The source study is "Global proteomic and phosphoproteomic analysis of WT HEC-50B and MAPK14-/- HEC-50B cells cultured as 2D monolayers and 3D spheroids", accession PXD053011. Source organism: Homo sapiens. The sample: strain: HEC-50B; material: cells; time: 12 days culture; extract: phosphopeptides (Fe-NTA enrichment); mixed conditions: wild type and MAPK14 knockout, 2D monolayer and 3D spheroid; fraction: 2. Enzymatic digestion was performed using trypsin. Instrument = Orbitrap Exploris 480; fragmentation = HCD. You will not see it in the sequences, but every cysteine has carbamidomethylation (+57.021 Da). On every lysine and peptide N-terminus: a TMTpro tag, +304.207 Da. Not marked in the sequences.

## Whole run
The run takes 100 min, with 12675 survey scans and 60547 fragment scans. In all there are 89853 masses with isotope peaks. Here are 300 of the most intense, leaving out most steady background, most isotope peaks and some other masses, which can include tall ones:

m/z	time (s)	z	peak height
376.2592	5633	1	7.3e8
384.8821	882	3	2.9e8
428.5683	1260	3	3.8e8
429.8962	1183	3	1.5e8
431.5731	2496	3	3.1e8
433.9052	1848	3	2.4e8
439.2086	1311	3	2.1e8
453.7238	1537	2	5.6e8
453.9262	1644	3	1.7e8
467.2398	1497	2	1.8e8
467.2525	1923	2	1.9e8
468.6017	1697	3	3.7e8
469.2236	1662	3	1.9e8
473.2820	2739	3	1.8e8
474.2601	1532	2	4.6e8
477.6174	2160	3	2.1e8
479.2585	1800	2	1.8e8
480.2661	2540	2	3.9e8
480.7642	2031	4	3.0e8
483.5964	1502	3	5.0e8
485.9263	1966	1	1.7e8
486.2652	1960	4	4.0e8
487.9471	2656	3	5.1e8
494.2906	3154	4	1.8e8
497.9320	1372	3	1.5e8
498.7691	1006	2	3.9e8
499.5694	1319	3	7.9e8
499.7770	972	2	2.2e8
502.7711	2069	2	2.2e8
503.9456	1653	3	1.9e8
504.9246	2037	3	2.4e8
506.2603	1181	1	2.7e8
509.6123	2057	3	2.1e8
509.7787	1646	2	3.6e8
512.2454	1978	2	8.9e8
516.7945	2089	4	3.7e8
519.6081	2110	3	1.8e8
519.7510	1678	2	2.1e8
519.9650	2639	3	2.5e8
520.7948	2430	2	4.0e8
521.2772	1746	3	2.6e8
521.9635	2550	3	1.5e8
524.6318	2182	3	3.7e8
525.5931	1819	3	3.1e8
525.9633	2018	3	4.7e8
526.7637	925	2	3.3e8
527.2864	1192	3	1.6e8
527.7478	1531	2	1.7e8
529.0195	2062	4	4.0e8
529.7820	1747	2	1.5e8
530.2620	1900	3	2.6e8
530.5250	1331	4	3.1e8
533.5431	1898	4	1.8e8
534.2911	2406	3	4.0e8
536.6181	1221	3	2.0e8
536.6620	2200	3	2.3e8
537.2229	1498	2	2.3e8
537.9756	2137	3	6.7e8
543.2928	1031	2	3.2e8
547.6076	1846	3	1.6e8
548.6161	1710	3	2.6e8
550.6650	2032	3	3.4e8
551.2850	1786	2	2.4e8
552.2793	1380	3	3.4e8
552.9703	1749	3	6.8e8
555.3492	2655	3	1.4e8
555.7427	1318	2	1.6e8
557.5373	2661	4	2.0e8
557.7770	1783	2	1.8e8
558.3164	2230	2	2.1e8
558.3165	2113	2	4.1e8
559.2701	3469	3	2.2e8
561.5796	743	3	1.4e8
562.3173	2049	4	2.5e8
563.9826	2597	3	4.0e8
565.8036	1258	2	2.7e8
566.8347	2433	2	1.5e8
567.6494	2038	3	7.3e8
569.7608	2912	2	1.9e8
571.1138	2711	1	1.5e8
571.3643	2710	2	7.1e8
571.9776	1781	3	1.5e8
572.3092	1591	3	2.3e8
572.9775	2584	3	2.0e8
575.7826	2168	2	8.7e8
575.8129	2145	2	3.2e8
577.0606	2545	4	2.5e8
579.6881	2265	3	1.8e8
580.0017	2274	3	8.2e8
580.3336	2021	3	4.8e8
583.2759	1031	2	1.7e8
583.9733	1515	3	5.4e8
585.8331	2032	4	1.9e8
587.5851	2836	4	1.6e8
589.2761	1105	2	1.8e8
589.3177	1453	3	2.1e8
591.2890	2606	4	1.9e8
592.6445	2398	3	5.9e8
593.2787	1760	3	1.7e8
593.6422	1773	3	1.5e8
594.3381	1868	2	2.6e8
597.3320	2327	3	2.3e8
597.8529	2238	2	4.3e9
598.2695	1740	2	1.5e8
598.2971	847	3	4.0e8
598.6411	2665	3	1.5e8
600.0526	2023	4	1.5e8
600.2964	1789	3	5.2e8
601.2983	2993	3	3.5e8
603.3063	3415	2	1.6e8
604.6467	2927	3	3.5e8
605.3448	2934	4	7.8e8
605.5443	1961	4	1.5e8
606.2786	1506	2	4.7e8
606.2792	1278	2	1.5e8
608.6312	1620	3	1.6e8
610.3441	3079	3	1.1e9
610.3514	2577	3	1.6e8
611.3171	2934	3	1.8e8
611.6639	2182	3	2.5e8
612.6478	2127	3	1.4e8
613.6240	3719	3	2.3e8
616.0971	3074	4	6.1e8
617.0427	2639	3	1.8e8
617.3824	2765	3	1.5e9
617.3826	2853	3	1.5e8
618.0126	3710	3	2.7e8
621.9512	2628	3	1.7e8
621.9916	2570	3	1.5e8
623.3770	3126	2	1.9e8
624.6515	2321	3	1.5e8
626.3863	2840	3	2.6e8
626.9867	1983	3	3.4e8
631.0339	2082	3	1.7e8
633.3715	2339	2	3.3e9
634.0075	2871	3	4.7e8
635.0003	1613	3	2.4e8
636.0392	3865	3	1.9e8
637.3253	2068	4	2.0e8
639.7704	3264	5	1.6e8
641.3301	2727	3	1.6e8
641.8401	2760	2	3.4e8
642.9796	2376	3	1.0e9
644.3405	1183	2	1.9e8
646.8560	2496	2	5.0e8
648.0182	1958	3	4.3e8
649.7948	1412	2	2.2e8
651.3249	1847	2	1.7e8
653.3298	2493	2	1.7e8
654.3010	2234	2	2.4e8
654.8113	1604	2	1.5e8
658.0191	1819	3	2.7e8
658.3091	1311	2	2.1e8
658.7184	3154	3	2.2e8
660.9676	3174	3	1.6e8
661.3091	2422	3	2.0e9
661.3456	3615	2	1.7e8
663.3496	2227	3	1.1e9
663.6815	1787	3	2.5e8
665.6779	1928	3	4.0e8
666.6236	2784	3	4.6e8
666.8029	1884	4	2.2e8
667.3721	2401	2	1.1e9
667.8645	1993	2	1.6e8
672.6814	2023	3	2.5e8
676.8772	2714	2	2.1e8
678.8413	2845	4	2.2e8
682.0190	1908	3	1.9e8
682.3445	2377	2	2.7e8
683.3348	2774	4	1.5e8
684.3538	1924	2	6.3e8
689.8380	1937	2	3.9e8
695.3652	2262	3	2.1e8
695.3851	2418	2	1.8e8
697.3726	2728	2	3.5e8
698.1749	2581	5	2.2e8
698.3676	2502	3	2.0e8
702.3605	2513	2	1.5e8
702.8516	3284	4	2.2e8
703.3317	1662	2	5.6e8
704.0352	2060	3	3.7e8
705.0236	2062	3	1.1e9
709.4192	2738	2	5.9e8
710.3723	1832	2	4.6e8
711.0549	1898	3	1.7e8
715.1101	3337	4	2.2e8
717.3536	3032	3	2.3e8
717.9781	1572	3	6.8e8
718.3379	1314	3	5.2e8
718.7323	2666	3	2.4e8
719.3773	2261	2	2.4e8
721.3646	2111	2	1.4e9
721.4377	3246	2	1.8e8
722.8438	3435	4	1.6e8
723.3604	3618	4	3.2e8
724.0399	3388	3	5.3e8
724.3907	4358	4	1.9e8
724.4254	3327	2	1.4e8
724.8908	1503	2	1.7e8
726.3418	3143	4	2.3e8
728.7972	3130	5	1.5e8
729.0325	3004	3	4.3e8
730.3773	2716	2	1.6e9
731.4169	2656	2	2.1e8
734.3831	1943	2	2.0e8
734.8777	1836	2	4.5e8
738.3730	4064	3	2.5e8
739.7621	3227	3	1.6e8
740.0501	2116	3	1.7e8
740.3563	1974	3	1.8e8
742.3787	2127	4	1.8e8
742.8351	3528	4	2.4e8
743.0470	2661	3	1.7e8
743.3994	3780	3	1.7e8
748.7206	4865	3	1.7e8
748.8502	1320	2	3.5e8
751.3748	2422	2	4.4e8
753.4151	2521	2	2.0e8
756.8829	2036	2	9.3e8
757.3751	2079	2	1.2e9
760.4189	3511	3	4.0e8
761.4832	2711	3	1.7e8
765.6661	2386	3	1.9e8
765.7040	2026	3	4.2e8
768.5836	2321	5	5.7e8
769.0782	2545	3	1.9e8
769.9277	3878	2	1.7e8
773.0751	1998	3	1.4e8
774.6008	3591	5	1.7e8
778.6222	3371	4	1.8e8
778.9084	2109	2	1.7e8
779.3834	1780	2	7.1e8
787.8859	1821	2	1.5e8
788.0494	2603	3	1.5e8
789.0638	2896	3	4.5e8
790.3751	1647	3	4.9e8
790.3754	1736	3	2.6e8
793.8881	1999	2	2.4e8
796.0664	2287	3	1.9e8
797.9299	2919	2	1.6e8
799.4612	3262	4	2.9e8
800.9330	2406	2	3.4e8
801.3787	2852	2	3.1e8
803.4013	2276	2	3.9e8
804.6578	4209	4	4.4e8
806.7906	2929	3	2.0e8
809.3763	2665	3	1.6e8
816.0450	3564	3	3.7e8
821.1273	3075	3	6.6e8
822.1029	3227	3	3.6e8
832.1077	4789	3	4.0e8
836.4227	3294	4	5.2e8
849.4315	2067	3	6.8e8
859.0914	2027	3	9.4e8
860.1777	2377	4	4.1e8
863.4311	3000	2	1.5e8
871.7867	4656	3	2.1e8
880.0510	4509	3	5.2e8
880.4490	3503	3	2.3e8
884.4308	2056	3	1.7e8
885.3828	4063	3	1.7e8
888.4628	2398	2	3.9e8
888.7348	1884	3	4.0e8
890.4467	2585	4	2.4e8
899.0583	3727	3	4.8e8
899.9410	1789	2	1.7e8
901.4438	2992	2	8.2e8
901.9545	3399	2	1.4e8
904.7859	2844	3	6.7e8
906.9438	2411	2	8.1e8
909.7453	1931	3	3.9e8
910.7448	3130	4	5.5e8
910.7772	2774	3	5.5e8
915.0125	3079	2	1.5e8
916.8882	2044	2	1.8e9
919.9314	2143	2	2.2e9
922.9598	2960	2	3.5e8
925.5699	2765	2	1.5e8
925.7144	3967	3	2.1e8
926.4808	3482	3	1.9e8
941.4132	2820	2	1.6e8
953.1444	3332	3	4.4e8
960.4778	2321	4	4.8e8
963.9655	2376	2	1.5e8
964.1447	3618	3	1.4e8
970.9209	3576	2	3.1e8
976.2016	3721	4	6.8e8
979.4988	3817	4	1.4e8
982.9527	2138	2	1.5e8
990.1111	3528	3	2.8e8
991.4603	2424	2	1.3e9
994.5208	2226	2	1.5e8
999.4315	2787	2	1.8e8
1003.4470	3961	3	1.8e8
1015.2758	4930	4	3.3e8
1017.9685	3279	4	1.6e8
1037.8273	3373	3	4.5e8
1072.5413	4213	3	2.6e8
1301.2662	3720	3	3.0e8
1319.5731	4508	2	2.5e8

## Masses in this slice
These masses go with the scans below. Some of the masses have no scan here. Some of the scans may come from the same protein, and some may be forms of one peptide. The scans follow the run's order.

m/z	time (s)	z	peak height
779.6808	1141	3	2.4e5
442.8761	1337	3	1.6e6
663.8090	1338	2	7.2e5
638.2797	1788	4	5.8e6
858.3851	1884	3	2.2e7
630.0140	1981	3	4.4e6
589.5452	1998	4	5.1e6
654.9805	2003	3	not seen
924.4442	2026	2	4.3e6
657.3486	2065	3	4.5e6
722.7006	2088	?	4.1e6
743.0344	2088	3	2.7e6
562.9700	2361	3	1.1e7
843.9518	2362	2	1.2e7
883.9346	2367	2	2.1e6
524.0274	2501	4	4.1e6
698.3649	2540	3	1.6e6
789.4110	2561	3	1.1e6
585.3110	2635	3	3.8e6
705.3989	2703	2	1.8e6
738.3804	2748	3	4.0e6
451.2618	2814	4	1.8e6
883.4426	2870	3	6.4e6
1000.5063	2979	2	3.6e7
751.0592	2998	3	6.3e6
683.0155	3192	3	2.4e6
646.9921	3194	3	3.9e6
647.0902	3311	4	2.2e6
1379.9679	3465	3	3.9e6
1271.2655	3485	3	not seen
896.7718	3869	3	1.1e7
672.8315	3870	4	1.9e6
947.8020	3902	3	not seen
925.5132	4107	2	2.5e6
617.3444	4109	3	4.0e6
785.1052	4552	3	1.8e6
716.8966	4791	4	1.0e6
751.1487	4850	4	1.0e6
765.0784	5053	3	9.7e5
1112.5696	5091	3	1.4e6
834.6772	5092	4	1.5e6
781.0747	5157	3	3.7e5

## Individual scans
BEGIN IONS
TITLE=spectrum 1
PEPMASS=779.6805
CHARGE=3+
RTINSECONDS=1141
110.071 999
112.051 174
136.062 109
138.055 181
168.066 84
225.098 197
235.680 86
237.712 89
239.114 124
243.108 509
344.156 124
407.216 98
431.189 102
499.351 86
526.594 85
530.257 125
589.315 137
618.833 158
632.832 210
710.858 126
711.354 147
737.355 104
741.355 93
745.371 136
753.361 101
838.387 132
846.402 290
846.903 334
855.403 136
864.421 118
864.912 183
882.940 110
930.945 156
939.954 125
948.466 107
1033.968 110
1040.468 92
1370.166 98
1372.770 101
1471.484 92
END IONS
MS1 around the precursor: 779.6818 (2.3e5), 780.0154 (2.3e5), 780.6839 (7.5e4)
Proposed sequence: RAQTTNSNSSS(+79.97)SSDVSTHS - 0.55; alternatively RAQTTNSNSS(+79.97)SSSDVSTHS - 0.20; alternatively RAQTTNSNSSSS(+79.97)SDVSTHS - 0.05; alternatively RAQTTNSNSSSSS(+79.97)DVSTHS - 0.05
These differ only in where the modification sits.
Annotated peaks (top candidate): 110.071 = imm. H, 243.108 = y2, 632.832 = b9^2, 225.098 = y2-H2O, 711.354 = b11-H3PO4^2+i, 589.315 = b8^2, 855.403 = b14-H3PO4^2, 710.858 = b11-H3PO4^2, 530.257 = y5, 344.156 = y3, 239.114 = TH internal, 431.189 = y4

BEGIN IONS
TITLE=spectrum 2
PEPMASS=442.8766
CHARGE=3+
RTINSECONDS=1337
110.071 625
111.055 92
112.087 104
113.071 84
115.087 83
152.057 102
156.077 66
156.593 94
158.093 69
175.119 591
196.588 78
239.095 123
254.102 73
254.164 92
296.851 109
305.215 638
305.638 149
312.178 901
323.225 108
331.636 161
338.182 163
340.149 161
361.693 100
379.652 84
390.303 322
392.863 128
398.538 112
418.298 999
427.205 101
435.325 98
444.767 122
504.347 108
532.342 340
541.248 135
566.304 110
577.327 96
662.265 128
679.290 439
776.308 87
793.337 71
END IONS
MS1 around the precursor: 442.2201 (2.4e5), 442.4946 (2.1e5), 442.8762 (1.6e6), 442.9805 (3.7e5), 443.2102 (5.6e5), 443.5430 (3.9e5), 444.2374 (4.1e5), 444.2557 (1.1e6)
Proposed sequence: LNSS(+79.97)NDHR - 0.95
Annotated peaks: 418.298 = b1, 312.178 = y2, 305.215 = whole tag, 110.071 = imm. H, 175.119 = y1, 532.342 = b2, 390.303 = a1, 305.638 = y5-H3PO4^2, 541.248 = y4, 504.347 = a2, 112.087 = imm. R-NH3, 427.205 = y3, 156.593 = y2^2, 158.093 = y1-NH3

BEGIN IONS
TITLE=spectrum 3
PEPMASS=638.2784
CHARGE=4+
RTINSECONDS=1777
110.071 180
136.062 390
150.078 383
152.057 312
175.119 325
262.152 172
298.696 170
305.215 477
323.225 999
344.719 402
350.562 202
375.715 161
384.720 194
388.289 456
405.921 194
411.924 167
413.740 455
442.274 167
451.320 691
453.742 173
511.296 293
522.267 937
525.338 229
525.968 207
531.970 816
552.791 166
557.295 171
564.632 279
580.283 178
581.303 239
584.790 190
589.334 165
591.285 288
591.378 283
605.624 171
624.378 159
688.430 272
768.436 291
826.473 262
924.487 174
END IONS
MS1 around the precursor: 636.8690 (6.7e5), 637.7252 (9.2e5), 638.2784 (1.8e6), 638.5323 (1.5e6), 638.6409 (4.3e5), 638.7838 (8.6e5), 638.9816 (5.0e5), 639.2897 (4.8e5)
Proposed sequence: none found

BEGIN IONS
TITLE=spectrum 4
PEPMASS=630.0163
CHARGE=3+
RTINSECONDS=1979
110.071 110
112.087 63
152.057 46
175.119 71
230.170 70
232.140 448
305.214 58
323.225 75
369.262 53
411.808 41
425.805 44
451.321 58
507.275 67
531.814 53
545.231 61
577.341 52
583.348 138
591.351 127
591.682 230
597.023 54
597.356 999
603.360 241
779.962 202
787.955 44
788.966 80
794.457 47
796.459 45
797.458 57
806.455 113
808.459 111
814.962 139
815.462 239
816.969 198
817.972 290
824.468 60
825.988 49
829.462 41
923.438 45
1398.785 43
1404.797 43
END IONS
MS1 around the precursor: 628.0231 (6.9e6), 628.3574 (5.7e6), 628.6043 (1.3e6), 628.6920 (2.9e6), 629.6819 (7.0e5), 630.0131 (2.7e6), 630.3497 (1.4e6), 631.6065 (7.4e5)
Proposed sequence: KLPAARS(+79.97)EDGR - 0.99
Annotated peaks: 597.356 = precursor-H3PO4^3, 232.140 = y2, 779.962 = b9-H3PO4^2, 808.459 = b10-H3PO4^2, 175.119 = y1, 112.087 = imm. R-NH3, 545.231 = y5-H3PO4, 305.214 = whole tag, 369.262 = b1^2, 425.805 = b2^2

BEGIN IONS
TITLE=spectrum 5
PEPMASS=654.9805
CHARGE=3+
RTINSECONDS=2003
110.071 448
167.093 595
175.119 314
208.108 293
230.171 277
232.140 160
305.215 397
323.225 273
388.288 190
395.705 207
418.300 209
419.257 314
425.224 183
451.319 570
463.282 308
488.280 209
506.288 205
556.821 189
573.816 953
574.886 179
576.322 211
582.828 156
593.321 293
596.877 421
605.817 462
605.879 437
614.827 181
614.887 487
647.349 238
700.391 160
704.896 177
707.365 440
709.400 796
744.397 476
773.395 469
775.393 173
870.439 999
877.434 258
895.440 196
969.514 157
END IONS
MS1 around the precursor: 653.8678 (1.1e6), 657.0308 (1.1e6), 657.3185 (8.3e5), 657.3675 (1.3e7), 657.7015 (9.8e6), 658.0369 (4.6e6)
Proposed sequence: NSSNTSVGS(+79.97)PSNTIGR with an M+1 precursor - 0.99
Annotated peaks: 870.439 = y9-H3PO4, 744.397 = y7, 707.365 = b4, 305.215 = whole tag, 419.257 = b1, 175.119 = y1, 593.321 = b3, 877.434 = b6-H2O, 647.349 = y6, 488.280 = b2-H2O, 506.288 = b2, 895.440 = b6, 232.140 = y2, 969.514 = y10-H3PO4

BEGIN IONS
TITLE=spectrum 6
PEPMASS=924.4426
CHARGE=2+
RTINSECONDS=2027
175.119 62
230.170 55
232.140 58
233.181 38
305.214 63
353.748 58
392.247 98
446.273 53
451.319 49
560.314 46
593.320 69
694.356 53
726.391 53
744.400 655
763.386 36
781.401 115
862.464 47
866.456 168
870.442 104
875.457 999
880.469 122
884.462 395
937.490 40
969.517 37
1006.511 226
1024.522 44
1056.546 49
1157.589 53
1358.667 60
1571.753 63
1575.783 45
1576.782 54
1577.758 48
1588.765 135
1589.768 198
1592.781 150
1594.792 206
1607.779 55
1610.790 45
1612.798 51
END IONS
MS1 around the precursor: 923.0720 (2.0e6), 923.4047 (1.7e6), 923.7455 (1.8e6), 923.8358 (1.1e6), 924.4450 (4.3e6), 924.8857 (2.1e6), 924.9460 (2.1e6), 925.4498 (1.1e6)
Proposed sequence: SSNTSVGS(+79.97)PSNTIGR - 0.85; alternatively SSNTSVGSPS(+79.97)NTIGR - 0.10
These differ only in where the modification sits.
Annotated peaks (top candidate): 875.457 = precursor-H3PO4^2, 744.400 = y7, 1006.511 = b8-H3PO4, 880.469 = b6, 781.401 = b5, 870.442 = y9-H3PO4, 392.247 = b1, 593.320 = b3, 305.214 = whole tag, 175.119 = y1, 1358.667 = y14-H3PO4, 232.140 = y2, 1576.782 = b14-H3PO4+i, 446.273 = y4, 726.391 = y7-H2O, 1157.589 = y12-H3PO4, 1056.546 = y11-H3PO4, 862.464 = b6-H2O, 560.314 = y5, 1575.783 = b14-H3PO4, 937.490 = b7, 969.517 = y10-H3PO4, 763.386 = b5-H2O

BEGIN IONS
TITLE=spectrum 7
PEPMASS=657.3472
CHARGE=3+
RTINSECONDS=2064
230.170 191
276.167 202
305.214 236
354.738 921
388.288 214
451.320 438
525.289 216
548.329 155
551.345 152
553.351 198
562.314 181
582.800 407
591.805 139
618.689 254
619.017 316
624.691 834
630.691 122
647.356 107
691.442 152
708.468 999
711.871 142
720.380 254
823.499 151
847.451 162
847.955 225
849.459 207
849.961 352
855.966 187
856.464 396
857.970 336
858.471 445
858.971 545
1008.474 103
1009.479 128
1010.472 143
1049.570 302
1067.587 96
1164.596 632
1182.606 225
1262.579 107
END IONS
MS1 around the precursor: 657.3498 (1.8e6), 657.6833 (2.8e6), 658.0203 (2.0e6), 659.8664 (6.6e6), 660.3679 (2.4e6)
Proposed sequence: AGET(+79.97)RFTDTRK - 0.60; alternatively AGETRFT(+79.97)DTRK - 0.30
These differ only in where the modification sits.
Annotated peaks (top candidate): 708.468 = y3, 354.738 = y3^2, 624.691 = precursor-H3PO4^3, 1164.596 = b8-H3PO4, 451.320 = y1, 582.800 = b8-H3PO4^2, 1049.570 = b7-H3PO4, 305.214 = whole tag, 525.289 = b7-H3PO4^2, 562.314 = b3, 691.442 = y3-NH3, 823.499 = y4, 1262.579 = b8

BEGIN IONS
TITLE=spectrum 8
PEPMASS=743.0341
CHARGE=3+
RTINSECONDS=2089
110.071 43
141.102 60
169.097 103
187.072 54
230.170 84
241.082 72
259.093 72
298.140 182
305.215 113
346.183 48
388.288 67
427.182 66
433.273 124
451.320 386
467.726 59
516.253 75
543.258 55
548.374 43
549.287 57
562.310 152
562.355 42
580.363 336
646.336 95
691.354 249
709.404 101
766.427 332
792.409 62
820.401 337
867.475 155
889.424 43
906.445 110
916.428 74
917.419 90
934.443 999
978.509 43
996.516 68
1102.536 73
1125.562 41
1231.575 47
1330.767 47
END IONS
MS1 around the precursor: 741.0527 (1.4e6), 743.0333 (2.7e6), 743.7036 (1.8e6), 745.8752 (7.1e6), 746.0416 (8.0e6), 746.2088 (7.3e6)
Proposed sequence: QEEENPAEETGEEK - 0.99
Annotated peaks: 934.443 = b5, 451.320 = y1, 820.401 = b4, 580.363 = y2, 766.427 = y4, 691.354 = b3, 298.140 = PAE internal, 867.475 = y5, 562.310 = b2, 433.273 = b1, 305.215 = whole tag, 906.445 = a5, 169.097 = PA internal, 709.404 = y3, 917.419 = b5-NH3, 916.428 = b5-H2O, 1102.536 = b7, 241.082 = EE-H2O internal, 259.093 = EE internal, 996.516 = y6, 427.182 = PAEE internal, 792.409 = a4, 141.102 = PA-CO internal, 187.072 = GE internal, 1231.575 = b8, 978.509 = y6-H2O, 562.355 = y2-H2O, 1125.562 = y7

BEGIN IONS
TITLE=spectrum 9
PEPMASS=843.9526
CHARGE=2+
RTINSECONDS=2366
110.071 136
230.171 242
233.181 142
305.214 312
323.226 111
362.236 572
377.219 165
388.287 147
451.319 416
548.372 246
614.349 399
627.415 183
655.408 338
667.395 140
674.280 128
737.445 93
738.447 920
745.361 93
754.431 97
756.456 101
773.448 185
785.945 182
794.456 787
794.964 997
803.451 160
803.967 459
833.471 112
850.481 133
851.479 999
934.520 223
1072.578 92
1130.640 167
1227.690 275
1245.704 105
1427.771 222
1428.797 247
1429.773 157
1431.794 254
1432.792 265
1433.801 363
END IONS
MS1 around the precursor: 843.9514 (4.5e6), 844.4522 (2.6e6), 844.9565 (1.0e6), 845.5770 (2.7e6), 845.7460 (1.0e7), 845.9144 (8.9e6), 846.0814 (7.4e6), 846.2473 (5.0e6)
Proposed sequence: GPPVT(+79.97)PSSEK - 0.98
Annotated peaks: 851.479 = y5, 794.964 = precursor-H3PO4^2, 738.447 = b5-H3PO4, 362.236 = b1, 451.319 = y1, 614.349 = y9-H3PO4^2, 655.408 = b4, 305.214 = whole tag, 1227.690 = y9-H3PO4, 934.520 = y6-H3PO4, 627.415 = a4, 1130.640 = y8-H3PO4, 667.395 = y3, 833.471 = y5-H2O, 754.431 = y4

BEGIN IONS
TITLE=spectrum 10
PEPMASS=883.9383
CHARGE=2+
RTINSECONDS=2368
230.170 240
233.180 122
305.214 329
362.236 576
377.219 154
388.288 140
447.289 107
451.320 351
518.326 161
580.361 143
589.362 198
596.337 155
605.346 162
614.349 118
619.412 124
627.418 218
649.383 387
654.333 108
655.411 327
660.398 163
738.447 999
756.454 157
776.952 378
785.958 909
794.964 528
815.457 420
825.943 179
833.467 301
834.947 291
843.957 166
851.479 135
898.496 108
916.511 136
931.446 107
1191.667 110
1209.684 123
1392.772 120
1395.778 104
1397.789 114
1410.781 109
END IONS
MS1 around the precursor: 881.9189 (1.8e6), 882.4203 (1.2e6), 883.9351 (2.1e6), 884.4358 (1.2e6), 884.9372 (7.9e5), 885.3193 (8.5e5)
Relative to scan 9, this peptide measures about 79.97 Da heavier. The peaks in common include scan 9's b1, b4 and y1. Shifted by that mass: that scan's y5 to 931.446.
Proposed sequence: GPPVT(+79.97)PSS(+79.97)EK - 0.90; alternatively GPPVT(+79.97)PS(+79.97)SEK - 0.05
These differ only in where the modification sits.
Annotated peaks (top candidate): 738.447 = b5-H3PO4, 362.236 = b1, 649.383 = y3-H3PO4, 451.320 = y1, 305.214 = whole tag, 655.411 = b4, 833.467 = y5-H3PO4, 834.947 = precursor-H3PO4^2, 627.418 = a4, 580.361 = y2, 654.333 = y9-H3PO4^2, 931.446 = y5

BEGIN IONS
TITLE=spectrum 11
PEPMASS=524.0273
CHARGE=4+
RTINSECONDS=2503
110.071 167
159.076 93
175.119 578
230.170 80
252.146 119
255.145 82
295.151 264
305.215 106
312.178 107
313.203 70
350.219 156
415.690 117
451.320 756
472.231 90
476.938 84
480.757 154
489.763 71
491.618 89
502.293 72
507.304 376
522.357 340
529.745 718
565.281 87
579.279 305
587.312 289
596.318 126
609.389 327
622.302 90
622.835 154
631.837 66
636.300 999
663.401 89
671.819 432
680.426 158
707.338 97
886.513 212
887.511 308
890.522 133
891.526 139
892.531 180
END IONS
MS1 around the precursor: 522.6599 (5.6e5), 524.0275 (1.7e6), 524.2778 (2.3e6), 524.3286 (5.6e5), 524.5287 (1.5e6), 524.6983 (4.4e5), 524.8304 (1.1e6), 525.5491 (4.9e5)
Proposed sequence: S(+79.97)RSDIDVNAAASAK - 0.70; alternatively SRS(+79.97)DIDVNAAASAK - 0.30
These differ only in where the modification sits.
Annotated peaks (top candidate): 636.300 = b8^2, 451.320 = y1, 529.745 = b6^2, 671.819 = b9^2, 522.357 = y2, 609.389 = y3, 579.279 = b7^2, 587.312 = b8-H3PO4^2, 680.426 = y4, 480.757 = b6-H3PO4^2, 622.835 = b9-H3PO4^2, 415.690 = b4^2, 305.215 = whole tag, 707.338 = b10^2, 159.076 = AS internal, 472.231 = b5^2, 663.401 = y4-NH3

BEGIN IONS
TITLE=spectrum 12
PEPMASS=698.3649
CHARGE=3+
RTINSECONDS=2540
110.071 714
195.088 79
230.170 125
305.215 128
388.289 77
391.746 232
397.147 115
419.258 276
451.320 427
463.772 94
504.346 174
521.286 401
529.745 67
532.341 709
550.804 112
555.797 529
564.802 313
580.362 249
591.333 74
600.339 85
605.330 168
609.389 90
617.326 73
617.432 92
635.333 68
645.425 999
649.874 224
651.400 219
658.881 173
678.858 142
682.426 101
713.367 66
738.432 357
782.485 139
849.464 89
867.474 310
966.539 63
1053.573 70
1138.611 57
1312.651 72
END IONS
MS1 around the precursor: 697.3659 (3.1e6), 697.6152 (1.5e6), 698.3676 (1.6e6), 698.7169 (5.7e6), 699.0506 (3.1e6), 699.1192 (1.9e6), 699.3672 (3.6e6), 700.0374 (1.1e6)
Proposed sequence: SRS(+79.97)DIDVNAAASAK - 0.45; alternatively S(+79.97)RSDIDVNAAASAK - 0.10
These differ only in where the modification sits.
Annotated peaks (top candidate): 451.320 = y1, 504.346 = y2-H2O, 305.215 = whole tag, 609.389 = y3, 529.745 = b6^2

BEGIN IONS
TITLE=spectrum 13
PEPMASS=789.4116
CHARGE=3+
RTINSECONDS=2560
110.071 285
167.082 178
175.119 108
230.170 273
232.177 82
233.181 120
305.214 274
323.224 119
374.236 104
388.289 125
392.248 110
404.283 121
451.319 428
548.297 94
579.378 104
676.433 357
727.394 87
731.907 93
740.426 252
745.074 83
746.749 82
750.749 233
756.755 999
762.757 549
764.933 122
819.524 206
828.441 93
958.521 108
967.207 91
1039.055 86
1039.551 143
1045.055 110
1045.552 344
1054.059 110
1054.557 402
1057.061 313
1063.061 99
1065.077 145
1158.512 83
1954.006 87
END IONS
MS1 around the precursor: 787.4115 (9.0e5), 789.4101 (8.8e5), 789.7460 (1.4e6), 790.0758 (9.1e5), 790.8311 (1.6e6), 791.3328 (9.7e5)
Proposed sequence: SSS(+79.97)SSQESLNRPLSAK - 0.35; alternatively SS(+79.97)SSSQESLNRPLSAK - 0.25; alternatively SSSS(+79.97)SQESLNRPLSAK - 0.10; alternatively SSSSS(+79.97)QESLNRPLSAK - 0.10
These differ only in where the modification sits.
Annotated peaks (top candidate): 756.755 = precursor-H3PO4^3, 451.319 = y1, 305.214 = whole tag, 819.524 = y5, 764.933 = y11-H2O^2, 392.248 = b1, 548.297 = b3-H3PO4

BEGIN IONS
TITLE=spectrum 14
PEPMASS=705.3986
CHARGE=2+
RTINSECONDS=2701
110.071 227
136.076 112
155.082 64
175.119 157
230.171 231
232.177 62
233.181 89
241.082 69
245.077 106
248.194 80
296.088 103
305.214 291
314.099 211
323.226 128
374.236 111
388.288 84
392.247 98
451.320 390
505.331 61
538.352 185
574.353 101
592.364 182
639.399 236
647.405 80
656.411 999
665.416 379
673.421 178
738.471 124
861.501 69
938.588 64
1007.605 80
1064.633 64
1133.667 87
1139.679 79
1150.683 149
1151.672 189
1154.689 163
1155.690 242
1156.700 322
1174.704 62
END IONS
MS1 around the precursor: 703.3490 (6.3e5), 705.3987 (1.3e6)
Proposed sequence: SS(+79.97)LVTSK - 0.50; alternatively S(+79.97)SLVTSK - 0.50
These differ only in where the modification sits.
Annotated peaks (top candidate): 656.411 = precursor-H3PO4^2, 451.320 = y1, 305.214 = whole tag, 639.399 = y3, 538.352 = y2, 673.421 = b4-H3PO4, 738.471 = y4, 574.353 = b3-H3PO4, 392.247 = b1, 861.501 = b6-H3PO4

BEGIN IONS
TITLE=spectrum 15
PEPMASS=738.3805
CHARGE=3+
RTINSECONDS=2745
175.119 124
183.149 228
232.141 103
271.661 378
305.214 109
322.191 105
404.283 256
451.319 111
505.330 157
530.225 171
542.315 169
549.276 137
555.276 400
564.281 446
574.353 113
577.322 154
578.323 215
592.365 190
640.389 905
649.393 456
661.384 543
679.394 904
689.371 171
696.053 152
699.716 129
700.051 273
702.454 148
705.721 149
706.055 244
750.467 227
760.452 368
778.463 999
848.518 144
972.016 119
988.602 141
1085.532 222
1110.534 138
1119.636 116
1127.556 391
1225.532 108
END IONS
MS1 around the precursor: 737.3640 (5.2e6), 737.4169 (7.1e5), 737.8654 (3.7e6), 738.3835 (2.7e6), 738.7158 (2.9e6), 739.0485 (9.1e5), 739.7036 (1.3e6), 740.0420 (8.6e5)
Proposed sequence: VTSSVPLPSGSTSS(+79.97)PGRGR - 0.85; alternatively VTSSVPLPSGSTS(+79.97)SPGRGR - 0.05
These differ only in where the modification sits.
Annotated peaks (top candidate): 778.463 = b5, 679.394 = b4, 661.384 = b4-H2O, 564.281 = y12-H3PO4^2, 1127.556 = y12-H3PO4, 271.661 = y5^2, 760.452 = b5-H2O, 404.283 = b1, 706.055 = precursor-H3PO4^3+i, 750.467 = a5, 592.365 = b3, 542.315 = y5, 505.330 = b2, 705.721 = precursor-H3PO4^3, 988.602 = b7, 175.119 = y1, 574.353 = b3-H2O, 305.214 = whole tag, 1225.532 = y12, 232.141 = y2

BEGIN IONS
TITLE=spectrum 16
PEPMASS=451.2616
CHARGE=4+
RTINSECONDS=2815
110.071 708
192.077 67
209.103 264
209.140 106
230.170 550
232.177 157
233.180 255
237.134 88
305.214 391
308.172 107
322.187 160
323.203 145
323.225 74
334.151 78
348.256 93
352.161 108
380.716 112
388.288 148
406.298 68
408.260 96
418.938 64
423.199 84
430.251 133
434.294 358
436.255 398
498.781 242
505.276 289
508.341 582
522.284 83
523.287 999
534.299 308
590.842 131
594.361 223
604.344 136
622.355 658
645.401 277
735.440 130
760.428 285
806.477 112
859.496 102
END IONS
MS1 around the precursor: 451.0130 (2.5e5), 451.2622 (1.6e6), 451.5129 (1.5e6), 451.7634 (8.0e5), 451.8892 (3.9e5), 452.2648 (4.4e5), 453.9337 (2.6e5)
Proposed sequence: MSVIAHVDHGK - 0.99
Annotated peaks: 523.287 = b2, 110.071 = imm. H, 622.355 = b3, 508.341 = y2, 436.255 = b1, 305.214 = whole tag, 434.294 = y1-NH3, 534.299 = y7^2, 505.276 = b2-H2O, 760.428 = y4, 645.401 = y3, 209.103 = AH internal, 498.781 = y6^2, 594.361 = a3, 322.187 = IAH internal, 323.203 = y3^2, 604.344 = b3-H2O, 430.251 = y5^2, 590.842 = y8^2, 735.440 = b4, 380.716 = y4^2, 806.477 = b5, 352.161 = HVD internal, 308.172 = AHV internal, 209.140 = HV-CO internal, 859.496 = y5, 408.260 = a1, 237.134 = HV internal, 423.199 = AHVD internal

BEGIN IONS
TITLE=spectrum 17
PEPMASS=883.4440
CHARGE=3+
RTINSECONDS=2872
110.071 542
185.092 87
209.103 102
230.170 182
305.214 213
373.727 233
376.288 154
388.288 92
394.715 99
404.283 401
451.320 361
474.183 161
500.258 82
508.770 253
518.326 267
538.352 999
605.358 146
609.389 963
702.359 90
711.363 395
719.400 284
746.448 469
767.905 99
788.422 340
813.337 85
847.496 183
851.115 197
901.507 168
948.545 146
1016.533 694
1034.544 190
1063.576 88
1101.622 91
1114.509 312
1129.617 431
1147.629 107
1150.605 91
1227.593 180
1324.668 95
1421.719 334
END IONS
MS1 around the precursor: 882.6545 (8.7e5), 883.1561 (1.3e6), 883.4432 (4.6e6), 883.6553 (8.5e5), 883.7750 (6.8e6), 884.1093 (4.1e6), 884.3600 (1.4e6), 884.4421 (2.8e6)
Proposed sequence: VNSNS(+79.97)LDLPSSSDTTHASK - 0.99
Annotated peaks: 538.352 = y2, 609.389 = y3, 1016.533 = b7-H3PO4, 110.071 = imm. H, 746.448 = y4, 1129.617 = b8-H3PO4, 404.283 = b1, 711.363 = y11^2, 451.320 = y1, 788.422 = b5-H3PO4, 1421.719 = y11, 1114.509 = b7, 719.400 = b4, 518.326 = b2, 373.727 = y4^2, 305.214 = whole tag, 847.496 = y5, 1227.593 = b8, 901.507 = b6-H3PO4, 474.183 = PSSSD internal, 376.288 = a1, 605.358 = b3, 948.545 = y6, 209.103 = HA internal, 767.905 = y12^2, 1150.605 = y8, 702.359 = y11-H2O^2, 1063.576 = y7, 185.092 = PS internal

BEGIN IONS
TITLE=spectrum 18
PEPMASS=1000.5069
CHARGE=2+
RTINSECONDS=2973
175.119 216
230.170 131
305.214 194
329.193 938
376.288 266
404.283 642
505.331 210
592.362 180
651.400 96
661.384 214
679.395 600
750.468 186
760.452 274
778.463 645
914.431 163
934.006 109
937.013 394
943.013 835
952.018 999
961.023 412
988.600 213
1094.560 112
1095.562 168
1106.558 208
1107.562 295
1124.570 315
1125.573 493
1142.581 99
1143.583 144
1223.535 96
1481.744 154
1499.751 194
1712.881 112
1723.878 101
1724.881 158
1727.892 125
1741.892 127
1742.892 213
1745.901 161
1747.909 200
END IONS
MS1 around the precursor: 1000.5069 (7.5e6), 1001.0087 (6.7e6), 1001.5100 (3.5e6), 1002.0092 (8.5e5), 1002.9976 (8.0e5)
Compared with scan 15, this peptide measures about 213.12 Da lighter. Recurring here: that scan's b1, b2, b3, b4, b5, b7 and y1. Moved by the same mass: scan 15's y5 to 329.193 (y3 here).
Proposed sequence: VTSSVPLPSGSTSS(+79.97)PGR - 0.60; alternatively VTSSVPLPS(+79.97)GSTSSPGR - 0.10; alternatively VTSSVPLPSGS(+79.97)TSSPGR - 0.10; alternatively VTSSVPLPSGSTS(+79.97)SPGR - 0.05
These differ only in where the modification sits.
Annotated peaks (top candidate): 329.193 = y3, 778.463 = b5, 404.283 = b1, 679.395 = b4, 1124.570 = y12-H3PO4, 760.452 = b5-H2O, 376.288 = a1, 175.119 = y1, 661.384 = b4-H2O, 988.600 = b7, 505.331 = b2, 305.214 = whole tag, 750.468 = a5, 592.362 = b3, 914.431 = y10-H3PO4, 651.400 = a4

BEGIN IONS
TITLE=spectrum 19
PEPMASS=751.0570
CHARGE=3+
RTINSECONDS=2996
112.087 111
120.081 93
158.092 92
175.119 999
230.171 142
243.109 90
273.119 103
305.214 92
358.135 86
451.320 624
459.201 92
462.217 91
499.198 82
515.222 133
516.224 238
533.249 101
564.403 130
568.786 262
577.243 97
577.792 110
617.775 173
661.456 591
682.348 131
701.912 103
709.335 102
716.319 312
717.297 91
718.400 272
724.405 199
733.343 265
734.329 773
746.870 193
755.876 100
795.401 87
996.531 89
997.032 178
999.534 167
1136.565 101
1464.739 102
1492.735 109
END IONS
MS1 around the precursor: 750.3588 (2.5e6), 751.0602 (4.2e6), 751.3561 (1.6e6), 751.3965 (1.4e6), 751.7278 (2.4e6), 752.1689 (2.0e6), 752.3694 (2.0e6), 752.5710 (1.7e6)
Proposed sequence: SFRS(+79.97)QEDLNEPIK - 0.45; alternatively S(+79.97)FRSQEDLNEPIK - 0.45
These differ only in where the modification sits.
Annotated peaks (top candidate): 451.320 = y1, 661.456 = y3, 718.400 = precursor-H3PO4^3, 568.786 = b7-H3PO4^2, 746.870 = b10-H3PO4^2, 617.775 = b7^2, 682.348 = b9-H3PO4^2, 564.403 = y2, 112.087 = imm. R-NH3, 1492.735 = b10-H3PO4, 1136.565 = b7-H3PO4, 120.081 = imm. F, 305.214 = whole tag, 795.401 = b11-H3PO4^2

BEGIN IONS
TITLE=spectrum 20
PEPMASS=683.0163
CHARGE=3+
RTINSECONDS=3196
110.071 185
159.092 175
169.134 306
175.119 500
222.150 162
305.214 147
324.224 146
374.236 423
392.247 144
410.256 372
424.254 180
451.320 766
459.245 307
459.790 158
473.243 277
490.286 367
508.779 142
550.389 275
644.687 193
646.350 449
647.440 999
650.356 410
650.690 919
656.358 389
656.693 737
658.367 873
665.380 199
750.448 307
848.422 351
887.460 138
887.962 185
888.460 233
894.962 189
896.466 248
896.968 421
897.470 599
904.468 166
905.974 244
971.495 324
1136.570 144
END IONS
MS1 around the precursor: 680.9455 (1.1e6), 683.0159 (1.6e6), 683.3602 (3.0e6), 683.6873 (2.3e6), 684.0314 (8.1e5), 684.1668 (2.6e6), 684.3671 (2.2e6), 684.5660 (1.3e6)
Proposed sequence: SVSSLSNRSS(+79.97)PLSWR - 0.60; alternatively SVSSLS(+79.97)NRSSPLSWR - 0.10; alternatively SVSSLSNRS(+79.97)SPLSWR - 0.10; alternatively SVS(+79.97)SLSNRSSPLSWR - 0.05
These differ only in where the modification sits.
Annotated peaks (top candidate): 650.690 = precursor-H3PO4^3+i, 658.367 = y5, 175.119 = y1, 646.350 = b10-H3PO4^2, 650.356 = precursor-H3PO4^3, 888.460 = b14-H3PO4^2+i, 665.380 = b4, 887.962 = b14-H3PO4^2, 159.092 = imm. W, 305.214 = whole tag, 392.247 = b1

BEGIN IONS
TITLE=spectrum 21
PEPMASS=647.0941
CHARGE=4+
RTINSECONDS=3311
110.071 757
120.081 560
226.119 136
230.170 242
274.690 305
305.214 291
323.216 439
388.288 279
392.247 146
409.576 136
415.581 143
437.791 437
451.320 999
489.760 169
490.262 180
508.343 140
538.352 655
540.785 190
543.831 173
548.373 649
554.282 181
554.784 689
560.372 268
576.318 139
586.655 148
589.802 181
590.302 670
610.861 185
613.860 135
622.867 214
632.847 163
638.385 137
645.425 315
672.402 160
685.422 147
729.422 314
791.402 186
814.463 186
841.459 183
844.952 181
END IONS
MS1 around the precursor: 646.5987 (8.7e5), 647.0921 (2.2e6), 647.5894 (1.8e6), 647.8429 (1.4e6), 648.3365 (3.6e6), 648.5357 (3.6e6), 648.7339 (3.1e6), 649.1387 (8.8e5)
Proposed sequence: KHPDASVNFS(+79.97)EFSK - 0.99
Annotated peaks: 451.320 = y1, 110.071 = imm. H, 538.352 = y2, 120.081 = imm. F, 437.791 = b2^2, 729.422 = b8^2, 305.214 = whole tag, 622.867 = b6^2, 814.463 = y4, 543.831 = b4^2, 672.402 = b7^2, 685.422 = y3, 415.581 = b6^3, 613.860 = b6-H2O^2

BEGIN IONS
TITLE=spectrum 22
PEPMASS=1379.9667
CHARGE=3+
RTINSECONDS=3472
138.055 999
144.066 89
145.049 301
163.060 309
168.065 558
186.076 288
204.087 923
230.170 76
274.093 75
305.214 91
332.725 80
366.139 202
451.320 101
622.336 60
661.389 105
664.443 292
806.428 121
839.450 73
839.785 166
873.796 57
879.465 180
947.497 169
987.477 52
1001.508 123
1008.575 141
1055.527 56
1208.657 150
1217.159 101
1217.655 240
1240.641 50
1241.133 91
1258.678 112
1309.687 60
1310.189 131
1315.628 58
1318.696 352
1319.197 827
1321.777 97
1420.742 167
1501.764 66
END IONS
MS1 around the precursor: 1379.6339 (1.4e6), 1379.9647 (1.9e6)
Proposed sequence: NMSFVNDLTVTQDGRK carrying about 1703 Da of N-glycan of unsettled composition, taking the precursor as the M+2 isotope peak - 0.90
Annotated peaks: 138.055 = oxonium HexNAc fragment, 204.087 = oxonium HexNAc, 1319.197 = Y1^2+i, 168.065 = oxonium HexNAc-2H2O, 1318.696 = Y1^2, 664.443 = y3, 186.076 = oxonium HexNAc-H2O, 1217.655 = Y0^2+i, 366.139 = oxonium HexHexNAc, 879.465 = Y1^3, 1008.575 = y6, 661.389 = y9^2, 1217.159 = Y0^2, 451.320 = y1, 1321.777 = y9, 305.214 = whole tag, 144.066 = oxonium HexNAc fragment, 332.725 = y3^2

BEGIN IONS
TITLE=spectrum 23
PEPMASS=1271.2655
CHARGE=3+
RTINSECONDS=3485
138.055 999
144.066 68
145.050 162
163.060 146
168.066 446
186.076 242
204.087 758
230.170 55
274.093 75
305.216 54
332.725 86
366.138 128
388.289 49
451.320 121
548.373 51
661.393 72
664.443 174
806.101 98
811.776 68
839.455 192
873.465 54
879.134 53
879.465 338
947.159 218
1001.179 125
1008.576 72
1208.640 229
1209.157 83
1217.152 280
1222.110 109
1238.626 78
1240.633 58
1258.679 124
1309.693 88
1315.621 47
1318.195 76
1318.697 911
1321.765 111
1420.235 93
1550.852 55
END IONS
Proposed sequence: NMSFVNDLTVTQDGRK plus an N-glycan near 1378 Da; its composition is open - 0.90
Annotated peaks: 138.055 = oxonium HexNAc fragment, 1318.697 = Y1^2, 204.087 = oxonium HexNAc, 168.066 = oxonium HexNAc-2H2O, 879.465 = Y1^3, 1217.152 = Y0^2, 186.076 = oxonium HexNAc-H2O, 947.159 = Y2^3, 664.443 = y3, 366.138 = oxonium HexHexNAc, 1001.179 = Y3^3, 451.320 = y1, 1321.765 = y9, 1420.235 = Y2^2, 332.725 = y3^2, 1008.576 = y6, 661.393 = y9^2, 144.066 = oxonium HexNAc fragment, 811.776 = Y0^3, 1550.852 = y11, 305.216 = whole tag

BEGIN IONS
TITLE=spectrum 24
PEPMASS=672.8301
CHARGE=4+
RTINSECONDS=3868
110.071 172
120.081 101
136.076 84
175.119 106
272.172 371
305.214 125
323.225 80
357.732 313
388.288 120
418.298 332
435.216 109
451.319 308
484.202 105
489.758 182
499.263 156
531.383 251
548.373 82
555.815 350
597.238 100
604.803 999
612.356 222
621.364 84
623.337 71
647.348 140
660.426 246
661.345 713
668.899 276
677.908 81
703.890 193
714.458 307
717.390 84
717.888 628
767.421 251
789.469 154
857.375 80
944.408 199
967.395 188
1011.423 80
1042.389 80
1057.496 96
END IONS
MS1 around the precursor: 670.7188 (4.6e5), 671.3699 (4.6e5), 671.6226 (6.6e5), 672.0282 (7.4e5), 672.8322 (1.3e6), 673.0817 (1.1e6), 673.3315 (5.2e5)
Proposed sequence: GRLT(+79.97)PSPDIIVLSDNEASS(+79.97)PR - 0.85; alternatively GRLT(+79.97)PSPDIIVLSDNEAS(+79.97)SPR - 0.10; alternatively GRLTPS(+79.97)PDIIVLSDNEASS(+79.97)PR - 0.05
These differ only in where the modification sits.
Annotated peaks (top candidate): 604.803 = b8^2, 661.345 = b9^2, 717.888 = b10^2, 272.172 = y2, 555.815 = b8-H3PO4^2, 357.732 = b4-H3PO4^2, 714.458 = b4-H3PO4, 668.899 = b10-H3PO4^2, 767.421 = b11^2, 612.356 = b9-H3PO4^2, 944.408 = y9-H3PO4, 489.758 = b6-H2O^2, 499.263 = y5-H3PO4, 305.214 = whole tag, 175.119 = y1, 597.238 = y5, 1057.496 = y10-H3PO4, 857.375 = y8-H3PO4, 1042.389 = y9, 623.337 = PSPDII internal

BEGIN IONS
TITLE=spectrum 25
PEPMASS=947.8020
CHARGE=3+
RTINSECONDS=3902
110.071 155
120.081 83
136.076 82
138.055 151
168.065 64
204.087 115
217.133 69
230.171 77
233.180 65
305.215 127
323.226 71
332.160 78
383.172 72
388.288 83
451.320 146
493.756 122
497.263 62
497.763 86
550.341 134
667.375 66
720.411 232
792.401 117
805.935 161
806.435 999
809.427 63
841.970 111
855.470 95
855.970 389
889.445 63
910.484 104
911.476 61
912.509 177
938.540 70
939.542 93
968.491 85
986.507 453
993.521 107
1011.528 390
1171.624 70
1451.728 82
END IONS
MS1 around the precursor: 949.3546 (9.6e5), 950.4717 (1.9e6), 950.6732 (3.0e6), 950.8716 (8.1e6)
Proposed sequence: VSSSSGTTPFSSAAALPPGS(+79.97)YASLGR with an M+2 precursor - 0.30; alternatively VSSSSGTTPFSSAAALPPGSYAS(+79.97)LGR with an M+2 precursor - 0.30
These differ only in where the modification sits.
Annotated peaks (top candidate): 986.507 = y10-H3PO4, 1011.528 = b8, 305.215 = whole tag, 493.756 = y10-H3PO4^2, 792.401 = y8-H3PO4, 993.521 = b8-H2O, 910.484 = b7, 120.081 = imm. F, 136.076 = imm. Y, 332.160 = PFS internal, 809.427 = b6, 889.445 = y9-H3PO4

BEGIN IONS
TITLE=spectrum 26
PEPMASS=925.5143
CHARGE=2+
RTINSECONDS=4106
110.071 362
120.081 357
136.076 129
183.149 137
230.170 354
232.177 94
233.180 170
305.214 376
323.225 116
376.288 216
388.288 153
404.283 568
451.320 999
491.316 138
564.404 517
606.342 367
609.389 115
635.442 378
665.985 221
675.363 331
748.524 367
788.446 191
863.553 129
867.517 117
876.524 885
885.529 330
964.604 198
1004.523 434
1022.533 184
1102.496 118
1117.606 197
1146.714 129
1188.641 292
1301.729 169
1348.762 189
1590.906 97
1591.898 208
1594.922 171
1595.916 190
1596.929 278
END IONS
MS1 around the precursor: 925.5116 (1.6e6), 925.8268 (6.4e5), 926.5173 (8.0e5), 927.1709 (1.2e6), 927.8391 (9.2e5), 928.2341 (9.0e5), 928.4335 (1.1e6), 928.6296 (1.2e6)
Proposed sequence: VSDS(+79.97)LTDLALK - 0.99
Annotated peaks: 451.320 = y1, 876.524 = precursor-H3PO4^2, 404.283 = b1, 564.404 = y2, 1004.523 = b7-H3PO4, 635.442 = y3, 305.214 = whole tag, 606.342 = b3, 748.524 = y4, 675.363 = b4-H3PO4, 1188.641 = b9-H3PO4, 376.288 = a1, 964.604 = y6, 1117.606 = b8-H3PO4, 788.446 = b5-H3PO4, 1348.762 = y10-H3PO4, 1301.729 = b10-H3PO4, 491.316 = b2, 863.553 = y5, 1146.714 = y8-H3PO4, 1102.496 = b7

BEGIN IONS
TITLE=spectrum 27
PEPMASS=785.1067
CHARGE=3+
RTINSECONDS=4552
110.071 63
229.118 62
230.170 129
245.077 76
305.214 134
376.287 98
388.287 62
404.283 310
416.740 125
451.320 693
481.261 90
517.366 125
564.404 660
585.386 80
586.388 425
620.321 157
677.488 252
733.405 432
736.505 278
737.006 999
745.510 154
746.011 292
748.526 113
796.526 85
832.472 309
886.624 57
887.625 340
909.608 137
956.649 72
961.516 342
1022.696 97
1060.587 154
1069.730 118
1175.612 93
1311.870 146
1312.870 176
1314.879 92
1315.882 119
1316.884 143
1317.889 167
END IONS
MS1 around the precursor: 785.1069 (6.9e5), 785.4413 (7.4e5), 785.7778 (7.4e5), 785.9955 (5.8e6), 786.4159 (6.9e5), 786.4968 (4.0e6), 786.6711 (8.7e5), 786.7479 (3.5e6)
Proposed sequence: EGEIVEVDEETAAILK - 0.99
Annotated peaks: 451.320 = y1, 564.404 = y2, 733.405 = b4, 961.516 = b6, 832.472 = b5, 677.488 = y3, 620.321 = b3, 1060.587 = b7, 305.214 = whole tag, 748.526 = y4, 1175.612 = b8

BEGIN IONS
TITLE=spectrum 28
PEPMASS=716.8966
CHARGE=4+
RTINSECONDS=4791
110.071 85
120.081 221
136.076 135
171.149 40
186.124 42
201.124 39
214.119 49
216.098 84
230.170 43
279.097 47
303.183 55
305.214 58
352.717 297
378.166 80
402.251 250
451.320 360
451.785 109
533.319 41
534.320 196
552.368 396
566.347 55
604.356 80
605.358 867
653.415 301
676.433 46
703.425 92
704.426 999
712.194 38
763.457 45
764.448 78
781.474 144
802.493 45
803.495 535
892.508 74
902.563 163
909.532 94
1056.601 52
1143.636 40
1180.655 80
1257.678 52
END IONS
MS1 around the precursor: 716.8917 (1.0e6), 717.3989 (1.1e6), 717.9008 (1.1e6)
Proposed sequence: SAAAVVVYDITNVNSFQQTTK - 0.99
Annotated peaks: 704.426 = b5, 605.358 = b4, 803.495 = b6, 552.368 = y2, 451.320 = y1, 653.415 = y3, 120.081 = imm. F, 534.320 = b3, 902.563 = b7, 781.474 = y4, 136.076 = imm. Y, 909.532 = y5, 216.098 = TN internal, 1180.655 = b9, 378.166 = VYD internal, 764.448 = y4-NH3, 892.508 = y5-NH3, 305.214 = whole tag, 1056.601 = y6, 1257.678 = y8, 214.119 = NV internal, 279.097 = YD internal, 676.433 = a5, 763.457 = y4-H2O, 186.124 = NV-CO internal, 1143.636 = y7

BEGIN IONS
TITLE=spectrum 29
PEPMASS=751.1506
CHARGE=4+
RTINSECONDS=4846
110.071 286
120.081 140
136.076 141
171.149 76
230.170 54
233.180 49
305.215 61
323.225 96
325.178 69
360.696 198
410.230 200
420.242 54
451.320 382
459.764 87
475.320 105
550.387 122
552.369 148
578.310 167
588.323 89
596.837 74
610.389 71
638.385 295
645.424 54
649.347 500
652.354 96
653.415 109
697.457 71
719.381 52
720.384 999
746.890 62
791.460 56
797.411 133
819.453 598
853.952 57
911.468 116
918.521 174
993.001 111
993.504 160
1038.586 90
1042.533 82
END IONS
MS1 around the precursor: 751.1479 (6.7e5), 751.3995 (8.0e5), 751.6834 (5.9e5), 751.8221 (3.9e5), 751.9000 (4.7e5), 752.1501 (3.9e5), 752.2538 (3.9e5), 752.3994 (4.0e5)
Proposed sequence: unidentified

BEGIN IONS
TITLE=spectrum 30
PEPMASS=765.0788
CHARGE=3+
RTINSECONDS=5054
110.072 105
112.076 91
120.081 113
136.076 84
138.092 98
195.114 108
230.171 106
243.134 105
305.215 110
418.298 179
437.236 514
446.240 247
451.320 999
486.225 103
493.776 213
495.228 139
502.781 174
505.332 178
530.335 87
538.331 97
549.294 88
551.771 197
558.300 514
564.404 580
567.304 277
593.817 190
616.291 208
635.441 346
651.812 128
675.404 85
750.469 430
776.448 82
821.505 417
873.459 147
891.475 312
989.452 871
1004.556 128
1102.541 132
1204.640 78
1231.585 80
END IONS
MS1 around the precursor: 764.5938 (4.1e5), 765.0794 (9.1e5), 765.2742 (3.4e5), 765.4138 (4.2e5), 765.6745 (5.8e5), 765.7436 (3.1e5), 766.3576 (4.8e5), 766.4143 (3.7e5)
Proposed sequence: LSTS(+79.97)TDLEAAVADALK - 0.55; alternatively LST(+79.97)STDLEAAVADALK - 0.30; alternatively LSTST(+79.97)DLEAAVADALK - 0.10
These differ only in where the modification sits.
Annotated peaks (top candidate): 451.320 = y1, 989.452 = b6, 564.404 = y2, 750.469 = y4, 821.505 = y5, 635.441 = y3, 891.475 = b6-H3PO4, 418.298 = b1, 505.332 = b2, 1102.541 = b7, 1004.556 = b7-H3PO4, 305.215 = whole tag, 243.134 = LE internal, 675.404 = b4-H3PO4, 776.448 = b5-H3PO4, 1231.585 = b8, 1204.640 = b9-H3PO4

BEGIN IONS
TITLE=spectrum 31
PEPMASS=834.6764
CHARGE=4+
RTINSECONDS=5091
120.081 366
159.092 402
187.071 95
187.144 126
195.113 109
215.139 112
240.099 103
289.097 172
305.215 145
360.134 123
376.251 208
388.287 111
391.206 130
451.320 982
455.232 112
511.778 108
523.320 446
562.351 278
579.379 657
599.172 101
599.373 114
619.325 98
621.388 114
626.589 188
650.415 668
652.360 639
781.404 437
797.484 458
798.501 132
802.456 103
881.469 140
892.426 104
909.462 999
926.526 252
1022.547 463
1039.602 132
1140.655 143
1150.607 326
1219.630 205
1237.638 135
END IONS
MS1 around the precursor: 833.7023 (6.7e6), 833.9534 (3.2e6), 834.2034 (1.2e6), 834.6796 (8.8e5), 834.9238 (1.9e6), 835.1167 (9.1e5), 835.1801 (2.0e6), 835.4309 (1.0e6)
Proposed sequence: AFEEQLQSWCQAAGEGVTLEFAQK - 0.99
Annotated peaks: 909.462 = b5, 451.320 = y1, 650.415 = y3, 579.379 = y2, 652.360 = b3, 1022.547 = b6, 797.484 = y4, 523.320 = b2, 781.404 = b4, 159.092 = imm. W, 120.081 = imm. F, 1150.607 = b7, 562.351 = y2-NH3, 926.526 = y5, 376.251 = b1, 1219.630 = b8-H2O, 289.097 = CQ internal, 305.215 = whole tag, 1140.655 = y7, 881.469 = a5, 1237.638 = b8, 1039.602 = y6, 187.144 = TL-CO internal, 360.134 = CQA internal, 215.139 = TL internal, 187.071 = GE internal

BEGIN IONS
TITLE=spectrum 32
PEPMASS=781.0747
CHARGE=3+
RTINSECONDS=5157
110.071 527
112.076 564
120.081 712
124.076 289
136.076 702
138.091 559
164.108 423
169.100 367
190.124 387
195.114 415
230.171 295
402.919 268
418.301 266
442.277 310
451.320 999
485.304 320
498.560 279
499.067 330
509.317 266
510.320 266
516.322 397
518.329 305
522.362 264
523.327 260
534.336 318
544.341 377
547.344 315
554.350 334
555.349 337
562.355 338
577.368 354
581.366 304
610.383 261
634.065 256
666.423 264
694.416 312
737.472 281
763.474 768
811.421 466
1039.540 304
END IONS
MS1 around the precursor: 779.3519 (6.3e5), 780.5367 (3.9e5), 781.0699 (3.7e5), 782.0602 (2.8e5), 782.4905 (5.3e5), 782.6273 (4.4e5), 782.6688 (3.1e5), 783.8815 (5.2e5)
Proposed sequence: LYDDIDFDIEEFAK - 0.75
Annotated peaks: 451.320 = y1, 120.081 = imm. F, 136.076 = imm. Y, 811.421 = b4, 581.366 = b2, 1039.540 = b6, 418.301 = b1, 522.362 = y2

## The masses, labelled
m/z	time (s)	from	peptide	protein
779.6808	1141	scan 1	RAQTTNSNSSS(+79.97)SSDVSTHS (site uncertain)	CLASP1
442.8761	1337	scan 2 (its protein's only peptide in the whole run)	LNSS(+79.97)NDHR	ASCC3 (rests on one peptide)
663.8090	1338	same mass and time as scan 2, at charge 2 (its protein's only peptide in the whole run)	LNSS(+79.97)NDHR	ASCC3 (rests on one peptide)
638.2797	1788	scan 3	unlabelled	-
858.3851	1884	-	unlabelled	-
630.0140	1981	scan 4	KLPAARS(+79.97)EDGR	PLCD3
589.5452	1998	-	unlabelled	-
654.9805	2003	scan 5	NSSNTSVGS(+79.97)PSNTIGR with an M+1 precursor	CLASP1
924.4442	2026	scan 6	SSNTSVGS(+79.97)PSNTIGR (site uncertain)	CLASP1
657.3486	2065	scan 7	AGET(+79.97)RFTDTRK (site uncertain)	EEF2
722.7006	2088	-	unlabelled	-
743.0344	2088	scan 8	QEEENPAEETGEEK	ENSA
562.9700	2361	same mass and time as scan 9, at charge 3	GPPVT(+79.97)PSSEK	CLASP1
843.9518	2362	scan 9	GPPVT(+79.97)PSSEK	CLASP1
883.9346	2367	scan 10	GPPVT(+79.97)PSS(+79.97)EK (site uncertain)	CLASP1
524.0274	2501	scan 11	S(+79.97)RSDIDVNAAASAK (site uncertain)	CLASP1
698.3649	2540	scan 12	SRS(+79.97)DIDVNAAASAK (only a guess)	CLASP1, if the peptide is right
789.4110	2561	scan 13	SSS(+79.97)SSQESLNRPLSAK (only a guess)	CLASP1, if the peptide is right
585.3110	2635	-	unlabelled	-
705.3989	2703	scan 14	SS(+79.97)LVTSK (site uncertain)	ENSA
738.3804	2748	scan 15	VTSSVPLPSGSTSS(+79.97)PGRGR (site uncertain)	SNX17
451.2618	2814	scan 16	MSVIAHVDHGK	EEF2
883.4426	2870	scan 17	VNSNS(+79.97)LDLPSSSDTTHASK	NAV1
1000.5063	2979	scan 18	VTSSVPLPSGSTSS(+79.97)PGR (site uncertain)	SNX17
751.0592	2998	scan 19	SFRS(+79.97)QEDLNEPIK (site uncertain)	CLASP1
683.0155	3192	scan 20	SVSSLSNRSS(+79.97)PLSWR (site uncertain)	NAV1
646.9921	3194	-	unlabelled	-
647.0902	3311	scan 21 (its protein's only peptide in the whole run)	KHPDASVNFS(+79.97)EFSK	HMGB1 (rests on one peptide)
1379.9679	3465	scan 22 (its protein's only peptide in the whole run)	NMSFVNDLTVTQDGRK, glycosylated (about 1703 Da of glycan, composition uncertain), taking the precursor as the M+2 isotope peak	APMAP (rests on one peptide)
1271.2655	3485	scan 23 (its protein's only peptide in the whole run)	NMSFVNDLTVTQDGRK carrying about 1378 Da of N-glycan of unsettled composition	APMAP (rests on one peptide)
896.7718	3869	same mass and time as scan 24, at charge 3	GRLT(+79.97)PSPDIIVLSDNEASS(+79.97)PR (site uncertain)	GATAD2B
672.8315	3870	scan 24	GRLT(+79.97)PSPDIIVLSDNEASS(+79.97)PR (site uncertain)	GATAD2B
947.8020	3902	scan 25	VSSSSGTTPFSSAAALPPGS(+79.97)YASLGR with an M+2 precursor (only a guess)	CLASP1, if the peptide is right
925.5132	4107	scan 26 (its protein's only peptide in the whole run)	VSDS(+79.97)LTDLALK	ASCC3 (rests on one peptide)
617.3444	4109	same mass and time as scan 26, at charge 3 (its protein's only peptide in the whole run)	VSDS(+79.97)LTDLALK	ASCC3 (rests on one peptide)
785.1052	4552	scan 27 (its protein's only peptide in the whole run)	EGEIVEVDEETAAILK	AS3MT (rests on one peptide)
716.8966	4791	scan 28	SAAAVVVYDITNVNSFQQTTK	RAB6C (or a close relative)
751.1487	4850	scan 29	unlabelled	-
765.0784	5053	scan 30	LSTS(+79.97)TDLEAAVADALK (site uncertain)	CLASP1
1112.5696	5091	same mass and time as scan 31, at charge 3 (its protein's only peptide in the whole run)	AFEEQLQSWCQAAGEGVTLEFAQK	ACY1 (rests on one peptide)
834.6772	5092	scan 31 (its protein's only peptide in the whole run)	AFEEQLQSWCQAAGEGVTLEFAQK	ACY1 (rests on one peptide)
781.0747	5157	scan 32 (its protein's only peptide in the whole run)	LYDDIDFDIEEFAK (uncertain)	CNDP2, if the peptide is right (rests on one peptide)

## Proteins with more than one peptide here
- Scans 1, 5, 6, 9, 10, 11, 19 and 30: 7 peptides of CLIP-associating protein 1 (CLASP1, Q7Z460). These scans cover residues 598-611, 707-716, 794-809, 1083-1098, 1193-1205 and 1520-1538 of its 1538 residues. Scans 12, 13 and 25 may belong here too.
- Scans 2 and 26: 2 peptides of Activating signal cointegrator 1 complex subunit 3 (ASCC3, Q8N3C0). These scans cover residues 295-302 and 2192-2202 of its 2202 residues.
- Scans 7 and 16: 2 peptides of Elongation factor 2 (EEF2, P13639). These scans cover residues 22-32 and 51-61 of its 858 residues.
- Scans 8 and 14: 2 peptides of Alpha-endosulfine (ENSA, O43768). These scans cover residues 5-18 and 108-114 of its 121 residues.
- Scans 15 and 18: 2 peptides of Sorting nexin-17 (SNX17, Q15036). These scans cover residues 323-341 of its 470 residues.
- Scans 17 and 20: 2 peptides of Neuron navigator 1 (NAV1, Q8NEY1). These scans cover residues 303-317 and 804-822 of its 1877 residues.